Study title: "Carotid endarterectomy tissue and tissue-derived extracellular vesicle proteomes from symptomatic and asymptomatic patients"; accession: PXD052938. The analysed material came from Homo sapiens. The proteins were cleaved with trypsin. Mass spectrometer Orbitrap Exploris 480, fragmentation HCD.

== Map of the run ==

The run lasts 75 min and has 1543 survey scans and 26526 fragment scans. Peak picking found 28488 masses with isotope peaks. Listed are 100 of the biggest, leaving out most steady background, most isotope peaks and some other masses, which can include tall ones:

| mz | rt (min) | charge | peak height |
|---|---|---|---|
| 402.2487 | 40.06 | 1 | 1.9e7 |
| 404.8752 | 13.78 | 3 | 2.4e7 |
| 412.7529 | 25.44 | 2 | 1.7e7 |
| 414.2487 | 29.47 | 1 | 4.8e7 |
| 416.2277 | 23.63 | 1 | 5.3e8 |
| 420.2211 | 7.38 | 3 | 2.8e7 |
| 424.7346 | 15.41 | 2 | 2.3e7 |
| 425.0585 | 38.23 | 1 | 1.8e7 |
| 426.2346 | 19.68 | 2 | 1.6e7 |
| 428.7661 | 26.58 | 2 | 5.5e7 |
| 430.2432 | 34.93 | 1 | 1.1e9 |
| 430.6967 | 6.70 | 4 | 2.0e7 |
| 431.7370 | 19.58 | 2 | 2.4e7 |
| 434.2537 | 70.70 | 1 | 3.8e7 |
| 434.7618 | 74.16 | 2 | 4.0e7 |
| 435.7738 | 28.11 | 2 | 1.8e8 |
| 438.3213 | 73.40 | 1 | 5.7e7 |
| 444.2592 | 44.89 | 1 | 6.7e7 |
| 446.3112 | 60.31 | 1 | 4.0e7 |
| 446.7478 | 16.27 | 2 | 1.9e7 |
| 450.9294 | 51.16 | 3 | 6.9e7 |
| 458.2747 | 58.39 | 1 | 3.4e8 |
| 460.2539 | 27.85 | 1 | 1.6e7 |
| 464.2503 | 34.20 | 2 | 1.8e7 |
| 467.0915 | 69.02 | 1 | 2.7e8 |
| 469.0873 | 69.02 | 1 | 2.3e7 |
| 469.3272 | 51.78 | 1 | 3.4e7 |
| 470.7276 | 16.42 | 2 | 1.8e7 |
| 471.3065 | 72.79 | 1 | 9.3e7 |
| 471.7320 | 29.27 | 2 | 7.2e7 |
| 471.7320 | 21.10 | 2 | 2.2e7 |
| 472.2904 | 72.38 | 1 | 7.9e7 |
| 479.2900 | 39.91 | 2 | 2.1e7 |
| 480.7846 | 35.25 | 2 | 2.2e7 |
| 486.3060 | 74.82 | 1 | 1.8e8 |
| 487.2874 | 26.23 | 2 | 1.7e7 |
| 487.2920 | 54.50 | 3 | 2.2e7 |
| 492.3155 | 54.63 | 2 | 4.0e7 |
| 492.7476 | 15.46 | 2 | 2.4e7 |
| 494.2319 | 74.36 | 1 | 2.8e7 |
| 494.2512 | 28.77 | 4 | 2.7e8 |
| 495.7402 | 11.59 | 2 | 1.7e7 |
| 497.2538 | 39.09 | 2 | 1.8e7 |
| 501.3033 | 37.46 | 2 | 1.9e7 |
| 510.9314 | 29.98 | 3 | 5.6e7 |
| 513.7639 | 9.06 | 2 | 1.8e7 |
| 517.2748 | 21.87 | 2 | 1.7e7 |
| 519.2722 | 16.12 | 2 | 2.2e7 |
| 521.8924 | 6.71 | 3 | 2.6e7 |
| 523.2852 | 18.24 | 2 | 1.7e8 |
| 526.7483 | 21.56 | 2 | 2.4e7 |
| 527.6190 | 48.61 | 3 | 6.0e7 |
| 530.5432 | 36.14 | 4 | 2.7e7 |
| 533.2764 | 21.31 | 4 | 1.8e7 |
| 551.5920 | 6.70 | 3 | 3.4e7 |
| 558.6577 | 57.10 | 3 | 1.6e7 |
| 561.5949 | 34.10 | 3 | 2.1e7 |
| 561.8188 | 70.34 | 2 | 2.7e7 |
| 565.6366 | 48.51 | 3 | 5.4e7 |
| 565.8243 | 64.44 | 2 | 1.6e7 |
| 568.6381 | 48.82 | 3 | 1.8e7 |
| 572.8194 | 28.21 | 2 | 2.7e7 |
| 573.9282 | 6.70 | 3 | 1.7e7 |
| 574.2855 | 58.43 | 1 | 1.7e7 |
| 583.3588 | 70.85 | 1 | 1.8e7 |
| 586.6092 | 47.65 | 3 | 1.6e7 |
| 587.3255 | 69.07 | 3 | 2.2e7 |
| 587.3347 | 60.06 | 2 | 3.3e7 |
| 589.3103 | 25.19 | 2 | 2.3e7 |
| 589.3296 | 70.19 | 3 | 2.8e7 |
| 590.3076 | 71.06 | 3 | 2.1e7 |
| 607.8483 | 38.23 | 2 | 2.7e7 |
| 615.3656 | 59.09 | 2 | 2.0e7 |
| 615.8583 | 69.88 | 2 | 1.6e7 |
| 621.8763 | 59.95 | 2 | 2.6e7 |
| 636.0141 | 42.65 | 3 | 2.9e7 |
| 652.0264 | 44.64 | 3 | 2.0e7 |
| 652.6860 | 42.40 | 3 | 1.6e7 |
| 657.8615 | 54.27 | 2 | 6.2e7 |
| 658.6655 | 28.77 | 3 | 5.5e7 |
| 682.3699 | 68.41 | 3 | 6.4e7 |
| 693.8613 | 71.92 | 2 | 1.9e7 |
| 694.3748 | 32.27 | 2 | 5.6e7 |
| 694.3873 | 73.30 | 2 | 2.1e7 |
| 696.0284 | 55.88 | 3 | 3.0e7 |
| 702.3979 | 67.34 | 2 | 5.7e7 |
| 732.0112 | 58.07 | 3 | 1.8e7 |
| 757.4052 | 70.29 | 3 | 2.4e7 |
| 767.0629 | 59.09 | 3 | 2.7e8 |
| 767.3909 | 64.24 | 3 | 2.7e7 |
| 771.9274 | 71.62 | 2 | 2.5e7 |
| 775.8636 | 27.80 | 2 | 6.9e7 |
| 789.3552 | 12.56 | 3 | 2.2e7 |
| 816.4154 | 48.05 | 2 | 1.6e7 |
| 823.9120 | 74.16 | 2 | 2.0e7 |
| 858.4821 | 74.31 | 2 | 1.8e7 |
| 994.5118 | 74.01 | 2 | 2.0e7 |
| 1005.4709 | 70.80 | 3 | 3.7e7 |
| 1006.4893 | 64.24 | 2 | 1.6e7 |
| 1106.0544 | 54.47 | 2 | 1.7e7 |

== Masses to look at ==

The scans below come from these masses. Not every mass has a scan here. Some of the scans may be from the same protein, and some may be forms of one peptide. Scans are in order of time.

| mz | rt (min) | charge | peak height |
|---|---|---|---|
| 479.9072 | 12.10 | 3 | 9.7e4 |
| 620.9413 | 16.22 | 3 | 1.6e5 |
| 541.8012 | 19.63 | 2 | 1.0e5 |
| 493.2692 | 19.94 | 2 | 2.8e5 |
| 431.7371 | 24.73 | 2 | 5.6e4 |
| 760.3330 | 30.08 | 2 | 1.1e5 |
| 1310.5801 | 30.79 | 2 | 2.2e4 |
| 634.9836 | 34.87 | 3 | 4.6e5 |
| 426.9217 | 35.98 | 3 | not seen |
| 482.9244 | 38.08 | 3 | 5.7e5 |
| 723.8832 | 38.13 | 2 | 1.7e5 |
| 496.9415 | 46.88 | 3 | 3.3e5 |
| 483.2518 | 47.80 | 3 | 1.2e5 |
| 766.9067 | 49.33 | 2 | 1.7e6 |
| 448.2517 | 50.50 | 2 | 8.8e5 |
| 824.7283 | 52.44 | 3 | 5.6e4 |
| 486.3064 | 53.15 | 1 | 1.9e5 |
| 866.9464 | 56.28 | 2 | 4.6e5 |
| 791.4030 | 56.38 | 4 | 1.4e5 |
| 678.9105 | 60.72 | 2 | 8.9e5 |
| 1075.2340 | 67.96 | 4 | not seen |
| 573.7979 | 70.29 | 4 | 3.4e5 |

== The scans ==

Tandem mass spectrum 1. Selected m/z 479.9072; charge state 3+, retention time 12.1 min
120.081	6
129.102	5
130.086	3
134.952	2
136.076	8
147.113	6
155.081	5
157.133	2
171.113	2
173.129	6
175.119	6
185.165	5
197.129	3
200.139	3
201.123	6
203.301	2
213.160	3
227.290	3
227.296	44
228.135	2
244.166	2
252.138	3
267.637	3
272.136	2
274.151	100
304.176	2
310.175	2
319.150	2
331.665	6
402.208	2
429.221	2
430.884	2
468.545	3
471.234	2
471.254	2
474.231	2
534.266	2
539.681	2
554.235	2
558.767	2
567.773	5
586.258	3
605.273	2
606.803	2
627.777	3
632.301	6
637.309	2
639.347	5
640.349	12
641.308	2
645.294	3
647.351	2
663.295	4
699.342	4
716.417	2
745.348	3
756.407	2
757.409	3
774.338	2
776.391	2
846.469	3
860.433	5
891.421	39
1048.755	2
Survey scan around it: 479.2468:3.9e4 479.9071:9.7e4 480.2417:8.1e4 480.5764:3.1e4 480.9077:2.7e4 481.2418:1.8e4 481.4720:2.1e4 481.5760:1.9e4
Identified fragments: 175.119 (y1), 274.151 (y4^2), 331.665 (y5^2), 567.773 (y9^2), 430.884 (y10^3), 304.176 (b2), 534.266 (b4), 267.637 (b4^2), 647.351 (b5), 776.391 (b6), 891.421 (b7), 632.301 (b10^2), 272.136 (y2-18), 429.221 (y3-17), 645.294 (y5-17), 774.338 (y6-17), 558.767 (y9-18^2), 637.309 (y10-17^2), 474.231 (prec-17^3), 120.081 (immonium F)
Sequence: FRETLEDTRDR
Assignment confidence: 99%
Could also be: -
Source protein: Apolipoprotein B-100 (APOB, P04114)

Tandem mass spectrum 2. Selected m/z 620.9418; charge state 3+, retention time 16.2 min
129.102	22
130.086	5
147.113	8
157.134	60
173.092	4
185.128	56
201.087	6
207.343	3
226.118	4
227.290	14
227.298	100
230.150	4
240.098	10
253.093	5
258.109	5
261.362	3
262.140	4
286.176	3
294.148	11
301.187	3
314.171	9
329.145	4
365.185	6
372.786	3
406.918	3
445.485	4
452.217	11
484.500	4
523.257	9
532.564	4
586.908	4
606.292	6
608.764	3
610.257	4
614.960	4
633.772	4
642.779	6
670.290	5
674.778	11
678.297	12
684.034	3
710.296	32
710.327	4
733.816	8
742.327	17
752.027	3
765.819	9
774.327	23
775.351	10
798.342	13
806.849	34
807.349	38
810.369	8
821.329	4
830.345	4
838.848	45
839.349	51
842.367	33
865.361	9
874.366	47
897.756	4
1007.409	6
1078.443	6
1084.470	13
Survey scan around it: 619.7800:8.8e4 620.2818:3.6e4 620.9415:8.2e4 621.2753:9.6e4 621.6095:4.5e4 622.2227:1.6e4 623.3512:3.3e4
Identified fragments: 147.113 (y1), 294.148 (y2), 365.185 (y3), 452.217 (y4), 523.257 (y5), 670.290 (y6), 610.257 (y10^2), 674.778 (y11^2), 710.296 (y12^2), 774.327 (y13^2), 838.848 (y14^2), 874.366 (y15^2), 185.128 (b2), 314.171 (b3), 129.102 (y1-18), 130.086 (y1-17), 230.150 (y2-64), 301.187 (y3-64), 606.292 (y6-64), 642.779 (y11-64^2), 678.297 (y12-64^2), 742.327 (y13-64^2), 765.819 (y13-17^2), 806.849 (y14-64^2), 842.367 (y15-64^2), 865.361 (y15-18^2), 157.134 (a2), 286.176 (a3), 173.092 (int AE-28), 201.087 (int AE), 240.098 (int EQ-18), 258.109 (int EQ), 329.145 (int AEQ), 807.349 (y14-64^2 iso1), 839.349 (y14^2 iso1)
Sequence: LAEQAERYDDM[Oxidation]ASAM[Oxidation]K
Assignment confidence: 99%
Could also be: -
Source protein: 14-3-3 protein eta (YWHAH, Q04917)

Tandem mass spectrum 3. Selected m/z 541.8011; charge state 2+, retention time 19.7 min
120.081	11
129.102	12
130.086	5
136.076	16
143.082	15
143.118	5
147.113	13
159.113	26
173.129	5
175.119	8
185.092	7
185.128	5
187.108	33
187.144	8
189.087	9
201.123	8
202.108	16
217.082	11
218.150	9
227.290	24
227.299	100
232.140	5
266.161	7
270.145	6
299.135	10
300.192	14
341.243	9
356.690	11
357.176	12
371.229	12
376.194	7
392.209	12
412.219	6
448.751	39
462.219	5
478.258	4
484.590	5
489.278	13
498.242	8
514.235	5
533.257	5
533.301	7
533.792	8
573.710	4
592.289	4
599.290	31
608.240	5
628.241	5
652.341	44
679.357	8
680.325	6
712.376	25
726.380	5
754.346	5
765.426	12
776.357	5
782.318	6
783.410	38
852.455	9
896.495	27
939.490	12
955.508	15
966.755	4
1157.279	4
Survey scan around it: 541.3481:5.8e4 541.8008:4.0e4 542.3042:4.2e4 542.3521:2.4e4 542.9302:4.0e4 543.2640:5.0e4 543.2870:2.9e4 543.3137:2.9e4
Identified fragments: 175.119 (y1), 232.140 (y2), 498.242 (y4), 599.290 (y5), 712.376 (y6), 356.690 (y6^2), 783.410 (y7), 392.209 (y7^2), 896.495 (y8), 448.751 (y8^2), 187.108 (b2), 300.192 (b3), 371.229 (b4), 489.278 (y9-18^2), 159.113 (a2)
Sequence: SVLALTHEGR
Assignment confidence: 99%
Could also be: -
Source protein: Prostaglandin F2 receptor negative regulator (PTGFRN, Q9P2B2)

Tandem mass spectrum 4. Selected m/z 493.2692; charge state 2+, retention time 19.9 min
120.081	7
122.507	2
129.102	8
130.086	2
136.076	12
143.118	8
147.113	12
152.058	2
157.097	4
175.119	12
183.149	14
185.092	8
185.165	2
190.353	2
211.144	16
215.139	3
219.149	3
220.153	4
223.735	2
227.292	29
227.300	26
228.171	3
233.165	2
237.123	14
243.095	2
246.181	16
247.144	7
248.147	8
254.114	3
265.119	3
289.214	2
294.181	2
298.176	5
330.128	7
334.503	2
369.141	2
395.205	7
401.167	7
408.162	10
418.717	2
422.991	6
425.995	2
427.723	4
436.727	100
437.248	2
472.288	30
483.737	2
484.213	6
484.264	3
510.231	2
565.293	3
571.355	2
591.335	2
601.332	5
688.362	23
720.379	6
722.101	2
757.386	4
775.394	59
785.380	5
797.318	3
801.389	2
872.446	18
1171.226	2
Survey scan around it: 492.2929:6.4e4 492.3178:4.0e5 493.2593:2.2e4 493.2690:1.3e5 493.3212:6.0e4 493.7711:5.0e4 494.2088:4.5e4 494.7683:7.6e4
Identified fragments: 175.119 (y1), 472.288 (y4), 601.332 (y5), 688.362 (y6), 775.394 (y7), 872.446 (y8), 436.727 (y8^2), 211.144 (b2), 298.176 (b3), 757.386 (y7-18), 427.723 (y8-18^2), 183.149 (a2), 484.264 (prec-18^2), 157.097 (int PS-28), 185.092 (int PS), 401.167 (int PSSE)
Sequence: LPSSEPLSR
Assignment confidence: 99%
Could also be: -
Source protein: Sarcospan (SSPN, Q14714)

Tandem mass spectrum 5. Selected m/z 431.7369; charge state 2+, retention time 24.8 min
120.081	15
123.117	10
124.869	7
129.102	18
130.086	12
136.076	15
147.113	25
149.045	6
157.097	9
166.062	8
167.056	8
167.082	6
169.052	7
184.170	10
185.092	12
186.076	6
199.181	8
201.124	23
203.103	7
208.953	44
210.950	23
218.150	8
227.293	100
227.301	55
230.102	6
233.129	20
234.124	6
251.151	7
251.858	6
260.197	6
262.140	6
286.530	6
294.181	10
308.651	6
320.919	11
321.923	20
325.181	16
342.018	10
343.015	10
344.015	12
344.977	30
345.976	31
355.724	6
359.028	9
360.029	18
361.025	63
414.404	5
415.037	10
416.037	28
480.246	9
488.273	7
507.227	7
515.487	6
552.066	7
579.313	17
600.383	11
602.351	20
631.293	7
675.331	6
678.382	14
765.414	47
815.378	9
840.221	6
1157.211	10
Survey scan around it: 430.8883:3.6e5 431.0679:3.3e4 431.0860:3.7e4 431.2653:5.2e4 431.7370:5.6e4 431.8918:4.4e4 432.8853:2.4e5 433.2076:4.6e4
Identified fragments: 147.113 (y1), 294.181 (y2), 480.246 (y4), 579.313 (y5), 678.382 (y6), 765.414 (y7), 185.092 (b2), 129.102 (y1-18), 130.086 (y1-17), 167.082 (b2-18), 157.097 (a2), 120.081 (immonium F)
Sequence: PSVVGEFK
Assignment confidence: 99%
Could also be: -
Source protein: Myoferlin (MYOF, Q9NZM1)

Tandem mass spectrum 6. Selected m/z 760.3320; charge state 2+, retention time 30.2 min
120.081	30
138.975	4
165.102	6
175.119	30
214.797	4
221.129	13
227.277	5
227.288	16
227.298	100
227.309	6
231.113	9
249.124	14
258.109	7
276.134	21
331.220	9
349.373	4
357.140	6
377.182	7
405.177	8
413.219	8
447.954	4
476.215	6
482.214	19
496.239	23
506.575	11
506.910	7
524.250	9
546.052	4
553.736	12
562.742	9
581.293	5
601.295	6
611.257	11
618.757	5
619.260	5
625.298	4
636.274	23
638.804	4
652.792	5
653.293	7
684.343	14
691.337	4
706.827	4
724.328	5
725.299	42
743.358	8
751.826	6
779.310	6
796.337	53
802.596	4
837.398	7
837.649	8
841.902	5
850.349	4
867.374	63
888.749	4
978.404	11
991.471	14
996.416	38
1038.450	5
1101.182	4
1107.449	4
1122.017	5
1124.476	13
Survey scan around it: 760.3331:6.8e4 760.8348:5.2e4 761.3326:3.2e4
Identified fragments: 175.119 (y1), 331.220 (y2), 482.214 (y3), 611.257 (y4), 725.299 (y5), 796.337 (y6), 867.374 (y7), 996.416 (y8), 1124.476 (y9), 562.742 (y9^2), 636.274 (y10^2), 249.124 (b2), 524.250 (b4), 653.293 (b5), 724.328 (b6), 1038.450 (b9), 779.310 (y6-17), 850.349 (y7-17), 978.404 (y8-18), 1107.449 (y9-17), 553.736 (y9-18^2), 231.113 (b2-18), 221.129 (a2), 625.298 (a5), 751.826 (prec-17^2), 258.109 (int QE), 276.134 (int FQ), 377.182 (int TFQ), 405.177 (int FQE), 476.215 (int FQEA), 120.081 (immonium F)
Sequence: FTFQEAANEC[Trioxidation]RR
Assignment confidence: 90%
Could also be: -
Source protein: Aggrecan core protein (ACAN, P16112)

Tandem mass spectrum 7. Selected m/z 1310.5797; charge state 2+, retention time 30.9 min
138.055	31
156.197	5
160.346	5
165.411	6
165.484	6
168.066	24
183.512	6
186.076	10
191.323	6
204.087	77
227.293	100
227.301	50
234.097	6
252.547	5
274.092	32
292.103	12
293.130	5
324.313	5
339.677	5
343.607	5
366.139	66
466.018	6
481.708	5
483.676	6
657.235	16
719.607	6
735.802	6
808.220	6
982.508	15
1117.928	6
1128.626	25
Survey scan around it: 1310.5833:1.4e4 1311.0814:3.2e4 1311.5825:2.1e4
Identified fragments: nothing assigned
Sequence: no peptide assigned

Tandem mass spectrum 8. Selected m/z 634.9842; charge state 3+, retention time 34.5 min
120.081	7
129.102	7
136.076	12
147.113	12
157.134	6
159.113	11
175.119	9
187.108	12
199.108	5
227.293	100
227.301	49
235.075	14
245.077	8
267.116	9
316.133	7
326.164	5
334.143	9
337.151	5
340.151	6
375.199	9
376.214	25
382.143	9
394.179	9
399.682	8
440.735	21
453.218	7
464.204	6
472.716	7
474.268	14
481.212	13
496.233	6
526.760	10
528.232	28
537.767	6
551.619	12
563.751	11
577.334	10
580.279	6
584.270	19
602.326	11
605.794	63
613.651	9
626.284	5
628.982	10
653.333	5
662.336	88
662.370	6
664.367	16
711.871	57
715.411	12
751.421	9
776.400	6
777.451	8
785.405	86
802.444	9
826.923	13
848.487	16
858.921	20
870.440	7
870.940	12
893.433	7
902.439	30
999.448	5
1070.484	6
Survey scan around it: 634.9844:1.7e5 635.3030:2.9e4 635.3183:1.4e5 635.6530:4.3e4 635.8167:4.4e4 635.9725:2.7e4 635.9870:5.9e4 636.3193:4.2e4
Identified fragments: 175.119 (y1), 751.421 (y6), 376.214 (y6^2), 440.735 (y7^2), 526.760 (y9^2), 605.794 (y11^2), 662.336 (y12^2), 711.871 (y13^2), 785.405 (y14^2), 858.921 (y15^2), 902.439 (y16^2), 187.108 (b2), 334.143 (b3), 481.212 (b4), 580.279 (b5), 653.333 (y12-18^2), 776.400 (y14-18^2), 826.923 (y15-64^2), 870.440 (y16-64^2), 893.433 (y16-18^2), 316.133 (b3-18), 159.113 (a2), 453.218 (a4), 613.651 (prec-64^3), 628.982 (prec-18^3), 235.075 (int SM[Oxidation]), 245.077 (int DE), 382.143 (int SM[Oxidation]F), 394.179 (int M[Oxidation]FV), 120.081 (immonium F), 870.940 (y16-64^2 iso1)
Sequence: VSM[Oxidation]FVLGTGDEPPPERR
Assignment confidence: 99%
Could also be: -
Source protein: Myoferlin (MYOF, Q9NZM1)

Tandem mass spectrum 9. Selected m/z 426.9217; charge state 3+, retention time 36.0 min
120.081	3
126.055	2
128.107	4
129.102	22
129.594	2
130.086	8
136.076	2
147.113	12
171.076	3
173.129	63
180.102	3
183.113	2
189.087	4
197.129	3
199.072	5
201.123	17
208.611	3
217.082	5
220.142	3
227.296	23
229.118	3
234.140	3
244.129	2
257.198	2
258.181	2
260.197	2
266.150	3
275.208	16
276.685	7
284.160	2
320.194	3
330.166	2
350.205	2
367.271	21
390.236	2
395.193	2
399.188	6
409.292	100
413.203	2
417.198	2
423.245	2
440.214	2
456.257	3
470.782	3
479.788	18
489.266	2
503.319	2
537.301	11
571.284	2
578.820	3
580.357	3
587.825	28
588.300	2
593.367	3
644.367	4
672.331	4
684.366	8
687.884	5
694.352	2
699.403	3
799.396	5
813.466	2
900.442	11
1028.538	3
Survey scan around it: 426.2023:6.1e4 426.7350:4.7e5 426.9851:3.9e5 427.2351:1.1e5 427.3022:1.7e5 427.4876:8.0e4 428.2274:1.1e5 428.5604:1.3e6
Identified fragments: 147.113 (y1), 260.197 (y2), 489.266 (y4), 699.403 (y6), 350.205 (y6^2), 234.140 (b5^2), 580.357 (b6), 129.102 (y1-18), 130.086 (y1-17)
Sequence: GGRVPLPINDLK
Assignment confidence: 90%
Could also be: -
Source protein: Epsilon-sarcoglycan (SGCE, O43556)
Likely also present: TVESITDIRADIDKK, 4+, precursor 426.73. Ions: 201.123 (b2), 275.208 (y2), 330.166 (b3), 390.236 (y3), 417.198 (b4), 503.319 (y4)

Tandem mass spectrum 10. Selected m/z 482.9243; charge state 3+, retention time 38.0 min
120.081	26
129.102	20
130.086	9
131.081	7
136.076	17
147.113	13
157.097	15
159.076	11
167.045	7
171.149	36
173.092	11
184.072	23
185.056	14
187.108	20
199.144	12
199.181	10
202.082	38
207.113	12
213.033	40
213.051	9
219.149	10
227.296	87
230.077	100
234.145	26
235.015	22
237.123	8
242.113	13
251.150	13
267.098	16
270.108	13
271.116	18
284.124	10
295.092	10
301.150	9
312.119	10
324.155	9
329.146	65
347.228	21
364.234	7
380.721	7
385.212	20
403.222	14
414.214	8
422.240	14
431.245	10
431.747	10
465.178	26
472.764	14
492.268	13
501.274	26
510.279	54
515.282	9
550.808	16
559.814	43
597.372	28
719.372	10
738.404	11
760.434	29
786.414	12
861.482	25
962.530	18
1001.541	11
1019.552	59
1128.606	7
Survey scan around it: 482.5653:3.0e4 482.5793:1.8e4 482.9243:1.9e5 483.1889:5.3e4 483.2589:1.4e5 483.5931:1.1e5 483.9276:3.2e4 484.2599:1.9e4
Identified fragments: 147.113 (y1), 234.145 (y2), 347.228 (y3), 597.372 (y5), 760.434 (y6), 380.721 (y6^2), 861.482 (y7), 431.245 (y7^2), 962.530 (y8), 1019.552 (y9), 510.279 (y9^2), 559.814 (y10^2), 230.077 (b2), 329.146 (b3), 129.102 (y1-18), 130.086 (y1-17), 422.240 (y7-18^2), 472.764 (y8-18^2), 1001.541 (y9-18), 501.274 (y9-18^2), 550.808 (y10-18^2), 213.051 (b2-17), 312.119 (b3-17), 202.082 (a2), 301.150 (a3), 131.081 (int GT-28), 157.097 (int VG), 159.076 (int GT), 171.149 (int VV-28), 199.144 (int VV), 251.150 (int LH), 364.234 (int LHL), 414.214 (int YLH), 136.076 (immonium Y), 431.747 (y7^2 iso1)
Sequence: NDVVGTTYLHLSK
Assignment confidence: 99%
Could also be: -
Source protein: Myoferlin (MYOF, Q9NZM1)

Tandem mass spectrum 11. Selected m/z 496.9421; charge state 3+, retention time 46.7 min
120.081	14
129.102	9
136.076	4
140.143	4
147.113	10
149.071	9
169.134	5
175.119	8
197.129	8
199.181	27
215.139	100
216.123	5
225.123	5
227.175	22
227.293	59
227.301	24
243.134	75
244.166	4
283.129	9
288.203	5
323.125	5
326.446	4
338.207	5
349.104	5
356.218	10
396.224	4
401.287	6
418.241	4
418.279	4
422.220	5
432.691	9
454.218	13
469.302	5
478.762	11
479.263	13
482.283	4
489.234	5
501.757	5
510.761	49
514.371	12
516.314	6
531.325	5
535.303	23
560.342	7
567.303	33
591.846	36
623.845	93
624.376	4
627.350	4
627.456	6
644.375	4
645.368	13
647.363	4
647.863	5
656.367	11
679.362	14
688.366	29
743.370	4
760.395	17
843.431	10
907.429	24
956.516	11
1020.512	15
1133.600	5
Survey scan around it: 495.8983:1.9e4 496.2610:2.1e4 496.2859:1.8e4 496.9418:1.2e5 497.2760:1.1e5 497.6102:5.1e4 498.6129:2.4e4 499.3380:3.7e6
Identified fragments: 147.113 (y1), 418.241 (y3), 531.325 (y4), 645.368 (y5), 760.395 (y6), 907.429 (y7), 454.218 (y7^2), 1020.512 (y8), 510.761 (y8^2), 1133.600 (y9), 567.303 (y9^2), 623.845 (y10^2), 688.366 (y11^2), 243.134 (b2), 356.218 (b3), 469.302 (b4), 129.102 (y1-18), 743.370 (y6-17), 843.431 (y7-64), 422.220 (y7-64^2), 956.516 (y8-64), 478.762 (y8-64^2), 501.757 (y8-18^2), 535.303 (y9-64^2), 591.846 (y10-64^2), 656.367 (y11-64^2), 679.362 (y11-18^2), 225.123 (b2-18), 338.207 (b3-18), 215.139 (a2), 199.181 (int LL-28), 227.175 (int LL), 489.234 (int LLM[Oxidation]D), 479.263 (y8-64^2 iso1)
Sequence: LELLLM[Oxidation]DNLRDK
Assignment confidence: 99%
Could also be: -
Source protein: Integrin alpha-3 (ITGA3, P26006)

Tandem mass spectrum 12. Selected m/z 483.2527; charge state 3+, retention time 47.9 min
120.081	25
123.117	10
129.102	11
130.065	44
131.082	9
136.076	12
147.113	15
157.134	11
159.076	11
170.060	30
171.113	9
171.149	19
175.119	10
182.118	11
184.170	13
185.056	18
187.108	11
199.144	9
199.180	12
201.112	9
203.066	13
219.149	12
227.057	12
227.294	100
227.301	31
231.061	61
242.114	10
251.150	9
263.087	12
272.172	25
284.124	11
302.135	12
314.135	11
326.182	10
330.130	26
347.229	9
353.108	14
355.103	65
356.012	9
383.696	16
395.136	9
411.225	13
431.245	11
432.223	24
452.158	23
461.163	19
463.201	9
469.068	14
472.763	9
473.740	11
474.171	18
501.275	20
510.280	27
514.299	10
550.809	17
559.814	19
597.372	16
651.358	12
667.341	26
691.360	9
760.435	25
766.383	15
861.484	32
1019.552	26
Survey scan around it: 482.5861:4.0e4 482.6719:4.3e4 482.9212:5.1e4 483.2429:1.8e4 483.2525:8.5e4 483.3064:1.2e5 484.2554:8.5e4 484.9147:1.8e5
Against scan 10, the neutral mass is about 0.99 Da heavier. Shared peaks include scan 10's y3, y5, y6, y7, y7^2, y9, y9^2 and y10^2. Shifted by that mass: scan 10's b2 to 231.061, b3 to 330.130.
Identified fragments: 147.113 (y1), 347.229 (y3), 597.372 (y5), 760.435 (y6), 861.484 (y7), 431.245 (y7^2), 1019.552 (y9), 510.280 (y9^2), 559.814 (y10^2), 231.061 (b2), 330.130 (b3), 129.102 (y1-18), 472.763 (y8-18^2), 501.275 (y9-18^2), 550.809 (y10-18^2), 203.066 (a2), 302.135 (a3), 136.076 (immonium Y)
Sequence: N[Deamidated]DVVGTTYLHLSK
Assignment confidence: 98%
Could also be: -
Source protein: Myoferlin (MYOF, Q9NZM1)

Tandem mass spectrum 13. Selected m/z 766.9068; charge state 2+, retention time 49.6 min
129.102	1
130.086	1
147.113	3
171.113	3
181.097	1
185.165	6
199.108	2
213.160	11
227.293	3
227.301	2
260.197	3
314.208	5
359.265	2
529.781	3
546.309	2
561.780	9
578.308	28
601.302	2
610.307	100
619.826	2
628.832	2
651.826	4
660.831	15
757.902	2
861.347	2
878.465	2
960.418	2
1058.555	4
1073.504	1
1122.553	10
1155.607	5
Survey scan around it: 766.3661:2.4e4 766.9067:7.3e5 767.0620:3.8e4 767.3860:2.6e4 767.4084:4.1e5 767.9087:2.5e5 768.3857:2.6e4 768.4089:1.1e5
Identified fragments: 147.113 (y1), 260.197 (y2), 359.265 (y3), 878.465 (y8), 1122.553 (y10), 561.780 (y10^2), 610.307 (y11^2), 660.831 (y12^2), 213.160 (b2), 314.208 (b3), 129.102 (y1-18), 130.086 (y1-17), 1058.555 (y10-64), 529.781 (y10-64^2), 1155.607 (y11-64), 578.308 (y11-64^2), 601.302 (y11-18^2), 628.832 (y12-64^2), 651.826 (y12-18^2), 185.165 (a2), 757.902 (prec-18^2), 171.113 (int TP-28), 181.097 (int TP-18), 199.108 (int TP)
Sequence: VLTPPM[Oxidation]GTVM[Oxidation]DVLK
Assignment confidence: 99%
Could also be: -
Source protein: Transforming growth factor-beta-induced protein ig-h3 (TGFBI, Q15582)

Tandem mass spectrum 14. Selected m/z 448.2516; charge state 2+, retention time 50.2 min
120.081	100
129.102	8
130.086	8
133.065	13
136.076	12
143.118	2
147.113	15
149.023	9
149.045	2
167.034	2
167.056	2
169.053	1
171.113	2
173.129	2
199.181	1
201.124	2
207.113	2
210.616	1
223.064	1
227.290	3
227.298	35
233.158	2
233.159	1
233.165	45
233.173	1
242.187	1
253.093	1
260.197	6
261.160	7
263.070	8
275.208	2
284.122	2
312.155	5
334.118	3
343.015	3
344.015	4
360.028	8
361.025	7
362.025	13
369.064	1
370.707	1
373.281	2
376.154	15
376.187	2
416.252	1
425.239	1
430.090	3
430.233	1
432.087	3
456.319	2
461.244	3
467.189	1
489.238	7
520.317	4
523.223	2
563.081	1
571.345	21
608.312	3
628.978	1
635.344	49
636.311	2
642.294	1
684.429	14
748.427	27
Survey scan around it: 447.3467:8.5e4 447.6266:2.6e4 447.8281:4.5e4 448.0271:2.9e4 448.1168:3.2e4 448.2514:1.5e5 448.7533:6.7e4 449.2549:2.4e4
Identified fragments: 147.113 (y1), 260.197 (y2), 373.281 (y3), 520.317 (y4), 635.344 (y5), 748.427 (y6), 261.160 (b2), 376.187 (b3), 523.223 (b4), 636.311 (b5), 129.102 (y1-18), 130.086 (y1-17), 242.187 (y2-18), 456.319 (y4-64), 571.345 (y5-64), 684.429 (y6-64), 233.165 (a2), 608.312 (a5), 416.252 (prec-64^2), 263.070 (int DM[Oxidation]), 376.154 (int LDM[Oxidation]), 489.238 (int LDM[Oxidation]L), 120.081 (immonium F)
Sequence: FLDM[Oxidation]LIK
Assignment confidence: 99%
Could also be: -
Source protein: Apolipoprotein B-100 (APOB, P04114)

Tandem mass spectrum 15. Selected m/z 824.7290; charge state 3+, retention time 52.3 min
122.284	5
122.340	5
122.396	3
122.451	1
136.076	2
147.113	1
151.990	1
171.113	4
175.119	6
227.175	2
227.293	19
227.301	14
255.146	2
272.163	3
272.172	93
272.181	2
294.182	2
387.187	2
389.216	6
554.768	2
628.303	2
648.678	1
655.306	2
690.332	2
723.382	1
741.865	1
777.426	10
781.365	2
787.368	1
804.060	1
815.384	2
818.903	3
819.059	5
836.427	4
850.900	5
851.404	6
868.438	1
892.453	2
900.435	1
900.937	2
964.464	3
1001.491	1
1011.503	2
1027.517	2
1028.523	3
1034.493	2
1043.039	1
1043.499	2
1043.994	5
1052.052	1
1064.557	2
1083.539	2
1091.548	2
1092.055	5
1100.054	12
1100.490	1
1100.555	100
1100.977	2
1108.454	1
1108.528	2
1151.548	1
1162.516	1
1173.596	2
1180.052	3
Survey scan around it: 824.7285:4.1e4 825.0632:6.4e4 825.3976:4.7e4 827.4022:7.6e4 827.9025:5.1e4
Identified fragments: 147.113 (y1), 294.182 (y2), 777.426 (y6), 389.216 (y6^2), 892.453 (y7), 1108.528 (y9), 554.768 (y9^2), 628.303 (y10^2), 741.865 (y12^2), 815.384 (y13^2), 850.900 (y14^2), 900.435 (y15^2), 964.464 (y16^2), 1043.499 (y18^2), 1151.548 (y20^2), 1180.052 (y21^2), 171.113 (b2), 272.163 (b3), 387.187 (b4), 818.903 (y14-64^2), 868.438 (y15-64^2), 1011.503 (y18-64^2), 1034.493 (y18-18^2), 655.306 (b7-18), 819.059 (prec-17^3), 851.404 (y14^2 iso1), 900.937 (y15^2 iso1)
Sequence: IGTDGTQVAM[Oxidation]VQFTDDPRTEFK
Assignment confidence: 99%
Could also be: -
Source protein: Collagen alpha-1(XIV) chain (COL14A1, Q05707)

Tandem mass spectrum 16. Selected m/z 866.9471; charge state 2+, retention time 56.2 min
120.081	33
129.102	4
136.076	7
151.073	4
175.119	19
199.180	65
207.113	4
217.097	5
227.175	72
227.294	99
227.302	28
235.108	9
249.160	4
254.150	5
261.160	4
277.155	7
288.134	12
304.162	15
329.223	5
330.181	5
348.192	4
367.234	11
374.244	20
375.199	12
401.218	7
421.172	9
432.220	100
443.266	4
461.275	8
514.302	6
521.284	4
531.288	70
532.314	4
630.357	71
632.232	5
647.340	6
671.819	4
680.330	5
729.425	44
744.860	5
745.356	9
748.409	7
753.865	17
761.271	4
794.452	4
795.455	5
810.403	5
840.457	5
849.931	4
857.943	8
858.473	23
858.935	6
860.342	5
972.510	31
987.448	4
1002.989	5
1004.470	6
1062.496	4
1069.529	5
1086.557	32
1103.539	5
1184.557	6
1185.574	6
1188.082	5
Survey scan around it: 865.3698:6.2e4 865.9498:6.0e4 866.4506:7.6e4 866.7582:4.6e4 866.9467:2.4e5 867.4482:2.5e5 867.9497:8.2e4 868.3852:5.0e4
Identified fragments: 175.119 (y1), 304.162 (y2), 375.199 (y3), 432.220 (y4), 531.288 (y5), 630.357 (y6), 729.425 (y7), 858.473 (y8), 972.510 (y9), 1086.557 (y10), 680.330 (y13^2), 753.865 (y14^2), 810.403 (y15^2), 227.175 (b2), 374.244 (b3), 461.275 (b4), 532.314 (b5), 647.340 (b6), 1004.470 (b9), 1103.539 (b10), 840.457 (y8-18), 1069.529 (y10-17), 1184.557 (y11-17), 671.819 (y13-17^2), 744.860 (y14-18^2), 745.356 (y14-17^2), 443.266 (b4-18), 514.302 (b5-18), 987.448 (b9-17), 1185.574 (b11-17), 199.180 (a2), 857.943 (prec-18^2), 207.113 (int FS-28), 217.097 (int FS-18), 235.108 (int FS), 261.160 (int LF), 330.181 (int LFS-18), 348.192 (int LFS), 421.172 (int FSAD), 120.081 (immonium F)
Sequence: LLFSADNNEVVVGAER
Assignment confidence: 99%
Could also be: -
Source protein: Delta-sarcoglycan (SGCD, Q92629)

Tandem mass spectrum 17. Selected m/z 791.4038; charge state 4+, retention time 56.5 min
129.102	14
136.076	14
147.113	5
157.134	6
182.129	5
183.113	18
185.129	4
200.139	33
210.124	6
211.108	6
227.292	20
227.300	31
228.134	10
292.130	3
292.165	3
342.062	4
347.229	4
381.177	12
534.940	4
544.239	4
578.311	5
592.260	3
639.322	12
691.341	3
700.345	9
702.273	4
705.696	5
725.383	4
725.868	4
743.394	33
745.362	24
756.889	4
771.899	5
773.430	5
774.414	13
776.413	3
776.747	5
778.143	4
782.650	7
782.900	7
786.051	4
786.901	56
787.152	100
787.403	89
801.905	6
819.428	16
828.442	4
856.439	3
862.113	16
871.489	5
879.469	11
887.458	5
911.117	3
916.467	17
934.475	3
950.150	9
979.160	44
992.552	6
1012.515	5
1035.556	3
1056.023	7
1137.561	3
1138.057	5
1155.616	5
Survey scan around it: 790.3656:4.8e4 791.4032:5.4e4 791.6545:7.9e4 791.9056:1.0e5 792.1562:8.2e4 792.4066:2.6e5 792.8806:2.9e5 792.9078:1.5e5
Identified fragments: 147.113 (y1), 347.229 (y3), 743.394 (y7), 871.489 (y8), 639.322 (y12^2), 745.362 (y14^2), 801.905 (y15^2), 534.940 (y15^3), 705.696 (y20^3), 776.413 (y22^3), 819.428 (y23^3), 862.113 (y24^3), 916.467 (y25^3), 950.150 (y26^3), 979.160 (y27^3), 228.134 (b2), 129.102 (y1-18), 725.383 (y7-18), 210.124 (b2-18), 211.108 (b2-17), 771.899 (b14-18^2), 828.442 (b15-18^2), 934.475 (b17-18^2), 1056.023 (b20-18^2), 1137.561 (b21-18^2), 1138.057 (b21-17^2), 200.139 (a2), 786.901 (prec-18^4), 787.152 (prec-17^4), 292.130 (int YQ), 292.165 (int YK), 136.076 (immonium Y), 776.747 (y22^3 iso1), 787.403 (prec-17^4 iso1)
Sequence: QVSTYQEVIRGEGILPDGGEYKPPSDSLK
Assignment confidence: 99%
Could also be: -
Source protein: Epsilon-sarcoglycan (SGCE, O43556)

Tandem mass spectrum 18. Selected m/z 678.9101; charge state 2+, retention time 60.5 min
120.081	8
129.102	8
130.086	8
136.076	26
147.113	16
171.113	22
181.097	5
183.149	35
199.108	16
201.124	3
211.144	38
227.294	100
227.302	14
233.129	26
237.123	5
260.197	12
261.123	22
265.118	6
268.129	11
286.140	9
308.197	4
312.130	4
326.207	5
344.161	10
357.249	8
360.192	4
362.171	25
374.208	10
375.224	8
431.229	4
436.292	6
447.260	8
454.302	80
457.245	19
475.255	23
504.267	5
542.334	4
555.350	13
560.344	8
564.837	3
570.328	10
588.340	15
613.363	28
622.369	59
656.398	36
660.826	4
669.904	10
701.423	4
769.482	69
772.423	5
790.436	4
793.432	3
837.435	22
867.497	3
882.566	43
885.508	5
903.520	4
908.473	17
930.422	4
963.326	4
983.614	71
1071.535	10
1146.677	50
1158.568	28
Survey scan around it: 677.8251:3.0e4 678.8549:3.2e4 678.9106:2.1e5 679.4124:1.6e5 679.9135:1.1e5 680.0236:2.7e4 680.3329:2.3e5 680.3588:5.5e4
Identified fragments: 147.113 (y1), 260.197 (y2), 357.249 (y3), 454.302 (y4), 555.350 (y5), 656.398 (y6), 769.482 (y7), 882.566 (y8), 983.614 (y9), 1146.677 (y10), 622.369 (y11^2), 211.144 (b2), 374.208 (b3), 475.255 (b4), 588.340 (b5), 701.423 (b6), 903.520 (b8), 129.102 (y1-18), 130.086 (y1-17), 436.292 (y4-18), 564.837 (y10-18^2), 613.363 (y11-18^2), 457.245 (b4-18), 570.328 (b5-18), 885.508 (b8-18), 183.149 (a2), 447.260 (a4), 560.344 (a5), 669.904 (prec-18^2), 171.113 (int TP-28), 181.097 (int TP-18), 199.108 (int TP), 233.129 (int PY-28), 237.123 (int YT-28), 261.123 (int PY), 265.118 (int YT), 308.197 (int PPL), 344.161 (int PYT-18), 362.171 (int PYT), 136.076 (immonium Y)
Sequence: LPYTIITTPPLK
Assignment confidence: 99%
Could also be: -
Source protein: Apolipoprotein B-100 (APOB, P04114)

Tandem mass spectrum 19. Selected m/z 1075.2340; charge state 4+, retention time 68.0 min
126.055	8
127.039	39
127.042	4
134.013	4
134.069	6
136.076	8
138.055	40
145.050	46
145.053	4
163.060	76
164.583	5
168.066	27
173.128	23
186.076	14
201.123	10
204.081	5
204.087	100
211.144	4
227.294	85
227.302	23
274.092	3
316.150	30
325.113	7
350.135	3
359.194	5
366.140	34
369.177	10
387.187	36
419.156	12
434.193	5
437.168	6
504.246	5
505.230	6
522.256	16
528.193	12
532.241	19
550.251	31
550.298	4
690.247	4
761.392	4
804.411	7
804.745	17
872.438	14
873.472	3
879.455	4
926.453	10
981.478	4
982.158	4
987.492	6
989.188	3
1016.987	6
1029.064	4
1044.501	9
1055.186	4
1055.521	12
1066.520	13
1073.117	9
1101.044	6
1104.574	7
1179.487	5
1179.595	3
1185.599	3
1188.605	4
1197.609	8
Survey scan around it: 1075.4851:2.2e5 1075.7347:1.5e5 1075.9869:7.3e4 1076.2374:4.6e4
Identified fragments: 550.298 (y4), 879.455 (y7), 1104.574 (y19^2), 201.123 (b2), 316.150 (b3), 387.187 (b4), 550.251 (b5), 873.472 (b8), 369.177 (b4-18), 532.241 (b5-18), 173.128 (a2), 359.194 (a4), 522.256 (a5), 138.055 (HexNAc fragment), 168.066 (HexNAc-2H2O), 186.076 (HexNAc-H2O), 204.087 (HexNAc), 366.140 (HexHexNAc), 528.193 (Hex2HexNAc), 987.492 (Y1^3), 1055.186 (Y2^3), 211.144 (int PI), 350.135 (int DAY), 504.246 (int EVQF), 136.076 (immonium Y), 1055.521 (Y2^3 iso1)
Sequence: SLDAYPILNQAQALEN[Glycan:HexNAc2Hex7]HTEVQFQK
Assignment confidence: 90%
Could also be: -
Source protein: Integrin alpha-3 (ITGA3, P26006)

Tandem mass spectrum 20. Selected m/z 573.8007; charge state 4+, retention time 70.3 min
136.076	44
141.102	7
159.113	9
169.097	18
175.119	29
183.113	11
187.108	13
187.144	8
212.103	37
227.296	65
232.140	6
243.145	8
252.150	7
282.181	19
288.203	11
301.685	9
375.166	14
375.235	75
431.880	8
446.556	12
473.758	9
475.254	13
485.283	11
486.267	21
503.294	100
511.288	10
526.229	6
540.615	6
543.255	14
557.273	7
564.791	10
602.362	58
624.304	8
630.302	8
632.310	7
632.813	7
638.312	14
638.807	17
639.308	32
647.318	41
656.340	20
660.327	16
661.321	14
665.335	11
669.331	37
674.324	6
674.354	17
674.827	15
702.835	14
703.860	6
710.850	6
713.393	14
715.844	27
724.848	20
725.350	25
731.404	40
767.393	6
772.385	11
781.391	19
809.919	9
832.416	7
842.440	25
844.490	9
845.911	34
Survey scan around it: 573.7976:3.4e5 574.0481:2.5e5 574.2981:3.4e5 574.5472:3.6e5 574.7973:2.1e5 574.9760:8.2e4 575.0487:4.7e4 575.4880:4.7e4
Identified fragments: 175.119 (y1), 288.203 (y2), 375.235 (y3), 503.294 (y4), 252.150 (y4^2), 602.362 (y5), 301.685 (y5^2), 731.404 (y6), 844.490 (y7), 669.331 (y12^2), 809.919 (y15^2), 187.108 (b2), 511.288 (b5), 674.354 (b6), 842.440 (b8), 485.283 (y4-18), 486.267 (y4-17), 243.145 (y4-18^2), 713.393 (y6-18), 660.327 (y12-18^2), 169.097 (b2-18), 282.181 (b3-18), 656.340 (b6-18), 159.113 (a2), 212.103 (int PN), 375.166 (int PNY), 543.255 (int PNYPA), 136.076 (immonium Y)
Sequence: VSLPNYPAIPSDATLEVQSLR + a sodium ion in place of a proton (+21.982 Da) (site open)
Assignment confidence: 90%
Could also be: -
Source protein: Aggrecan core protein (ACAN, P16112)

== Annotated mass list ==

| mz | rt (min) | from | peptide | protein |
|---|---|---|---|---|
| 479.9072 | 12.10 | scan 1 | FRETLEDTRDR | APOB |
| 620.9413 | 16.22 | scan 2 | LAEQAERYDDM[Oxidation]ASAM[Oxidation]K | YWHAH |
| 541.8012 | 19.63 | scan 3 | SVLALTHEGR | PTGFRN |
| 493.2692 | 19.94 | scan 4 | LPSSEPLSR | SSPN |
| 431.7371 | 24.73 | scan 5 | PSVVGEFK | MYOF |
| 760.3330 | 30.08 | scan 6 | FTFQEAANEC[Trioxidation]RR | ACAN |
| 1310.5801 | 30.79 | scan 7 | not assigned | - |
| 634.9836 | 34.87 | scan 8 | VSM[Oxidation]FVLGTGDEPPPERR | MYOF |
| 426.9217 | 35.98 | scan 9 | GGRVPLPINDLK | SGCE |
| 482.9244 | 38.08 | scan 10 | NDVVGTTYLHLSK | MYOF |
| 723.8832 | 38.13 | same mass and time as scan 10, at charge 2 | NDVVGTTYLHLSK | MYOF |
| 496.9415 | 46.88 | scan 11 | LELLLM[Oxidation]DNLRDK | ITGA3 |
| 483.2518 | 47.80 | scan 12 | N[Deamidated]DVVGTTYLHLSK | MYOF |
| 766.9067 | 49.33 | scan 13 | VLTPPM[Oxidation]GTVM[Oxidation]DVLK | TGFBI |
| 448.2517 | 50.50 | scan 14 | FLDM[Oxidation]LIK | APOB |
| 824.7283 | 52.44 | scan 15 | IGTDGTQVAM[Oxidation]VQFTDDPRTEFK | COL14A1 |
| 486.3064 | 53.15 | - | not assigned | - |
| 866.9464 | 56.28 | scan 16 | LLFSADNNEVVVGAER | SGCD |
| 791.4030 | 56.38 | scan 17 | QVSTYQEVIRGEGILPDGGEYKPPSDSLK | SGCE |
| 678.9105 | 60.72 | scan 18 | LPYTIITTPPLK | APOB |
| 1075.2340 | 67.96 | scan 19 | SLDAYPILNQAQALEN[Glycan:HexNAc2Hex7]HTEVQFQK | ITGA3 |
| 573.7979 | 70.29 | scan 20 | VSLPNYPAIPSDATLEVQSLR, carrying a sodium ion in place of a proton (+21.982 Da) at an undetermined site | ACAN |

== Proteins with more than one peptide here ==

- Scans 1, 14 and 18: 3 peptides of Apolipoprotein B-100 (APOB, P04114). These scans cover residues 2419-2425, 2512-2522 and 3137-3148 of its 4563 residues.
- Scans 5, 8, 10 and 12: 3 peptides of Myoferlin (MYOF, Q9NZM1). These scans cover residues 318-334, 451-463 and 1514-1521 of its 2061 residues.
- Scans 6 and 20: 2 peptides of Aggrecan core protein (ACAN, P16112). These scans cover residues 104-124 and 264-275 of its 2530 residues.
- Scans 9 and 17: 2 peptides of Epsilon-sarcoglycan (SGCE, O43556). These scans cover residues 208-219 and 281-309 of its 437 residues.
- Scans 11 and 19: 2 peptides of Integrin alpha-3 (ITGA3, P26006). These scans cover residues 553-564 and 590-613 of its 1051 residues.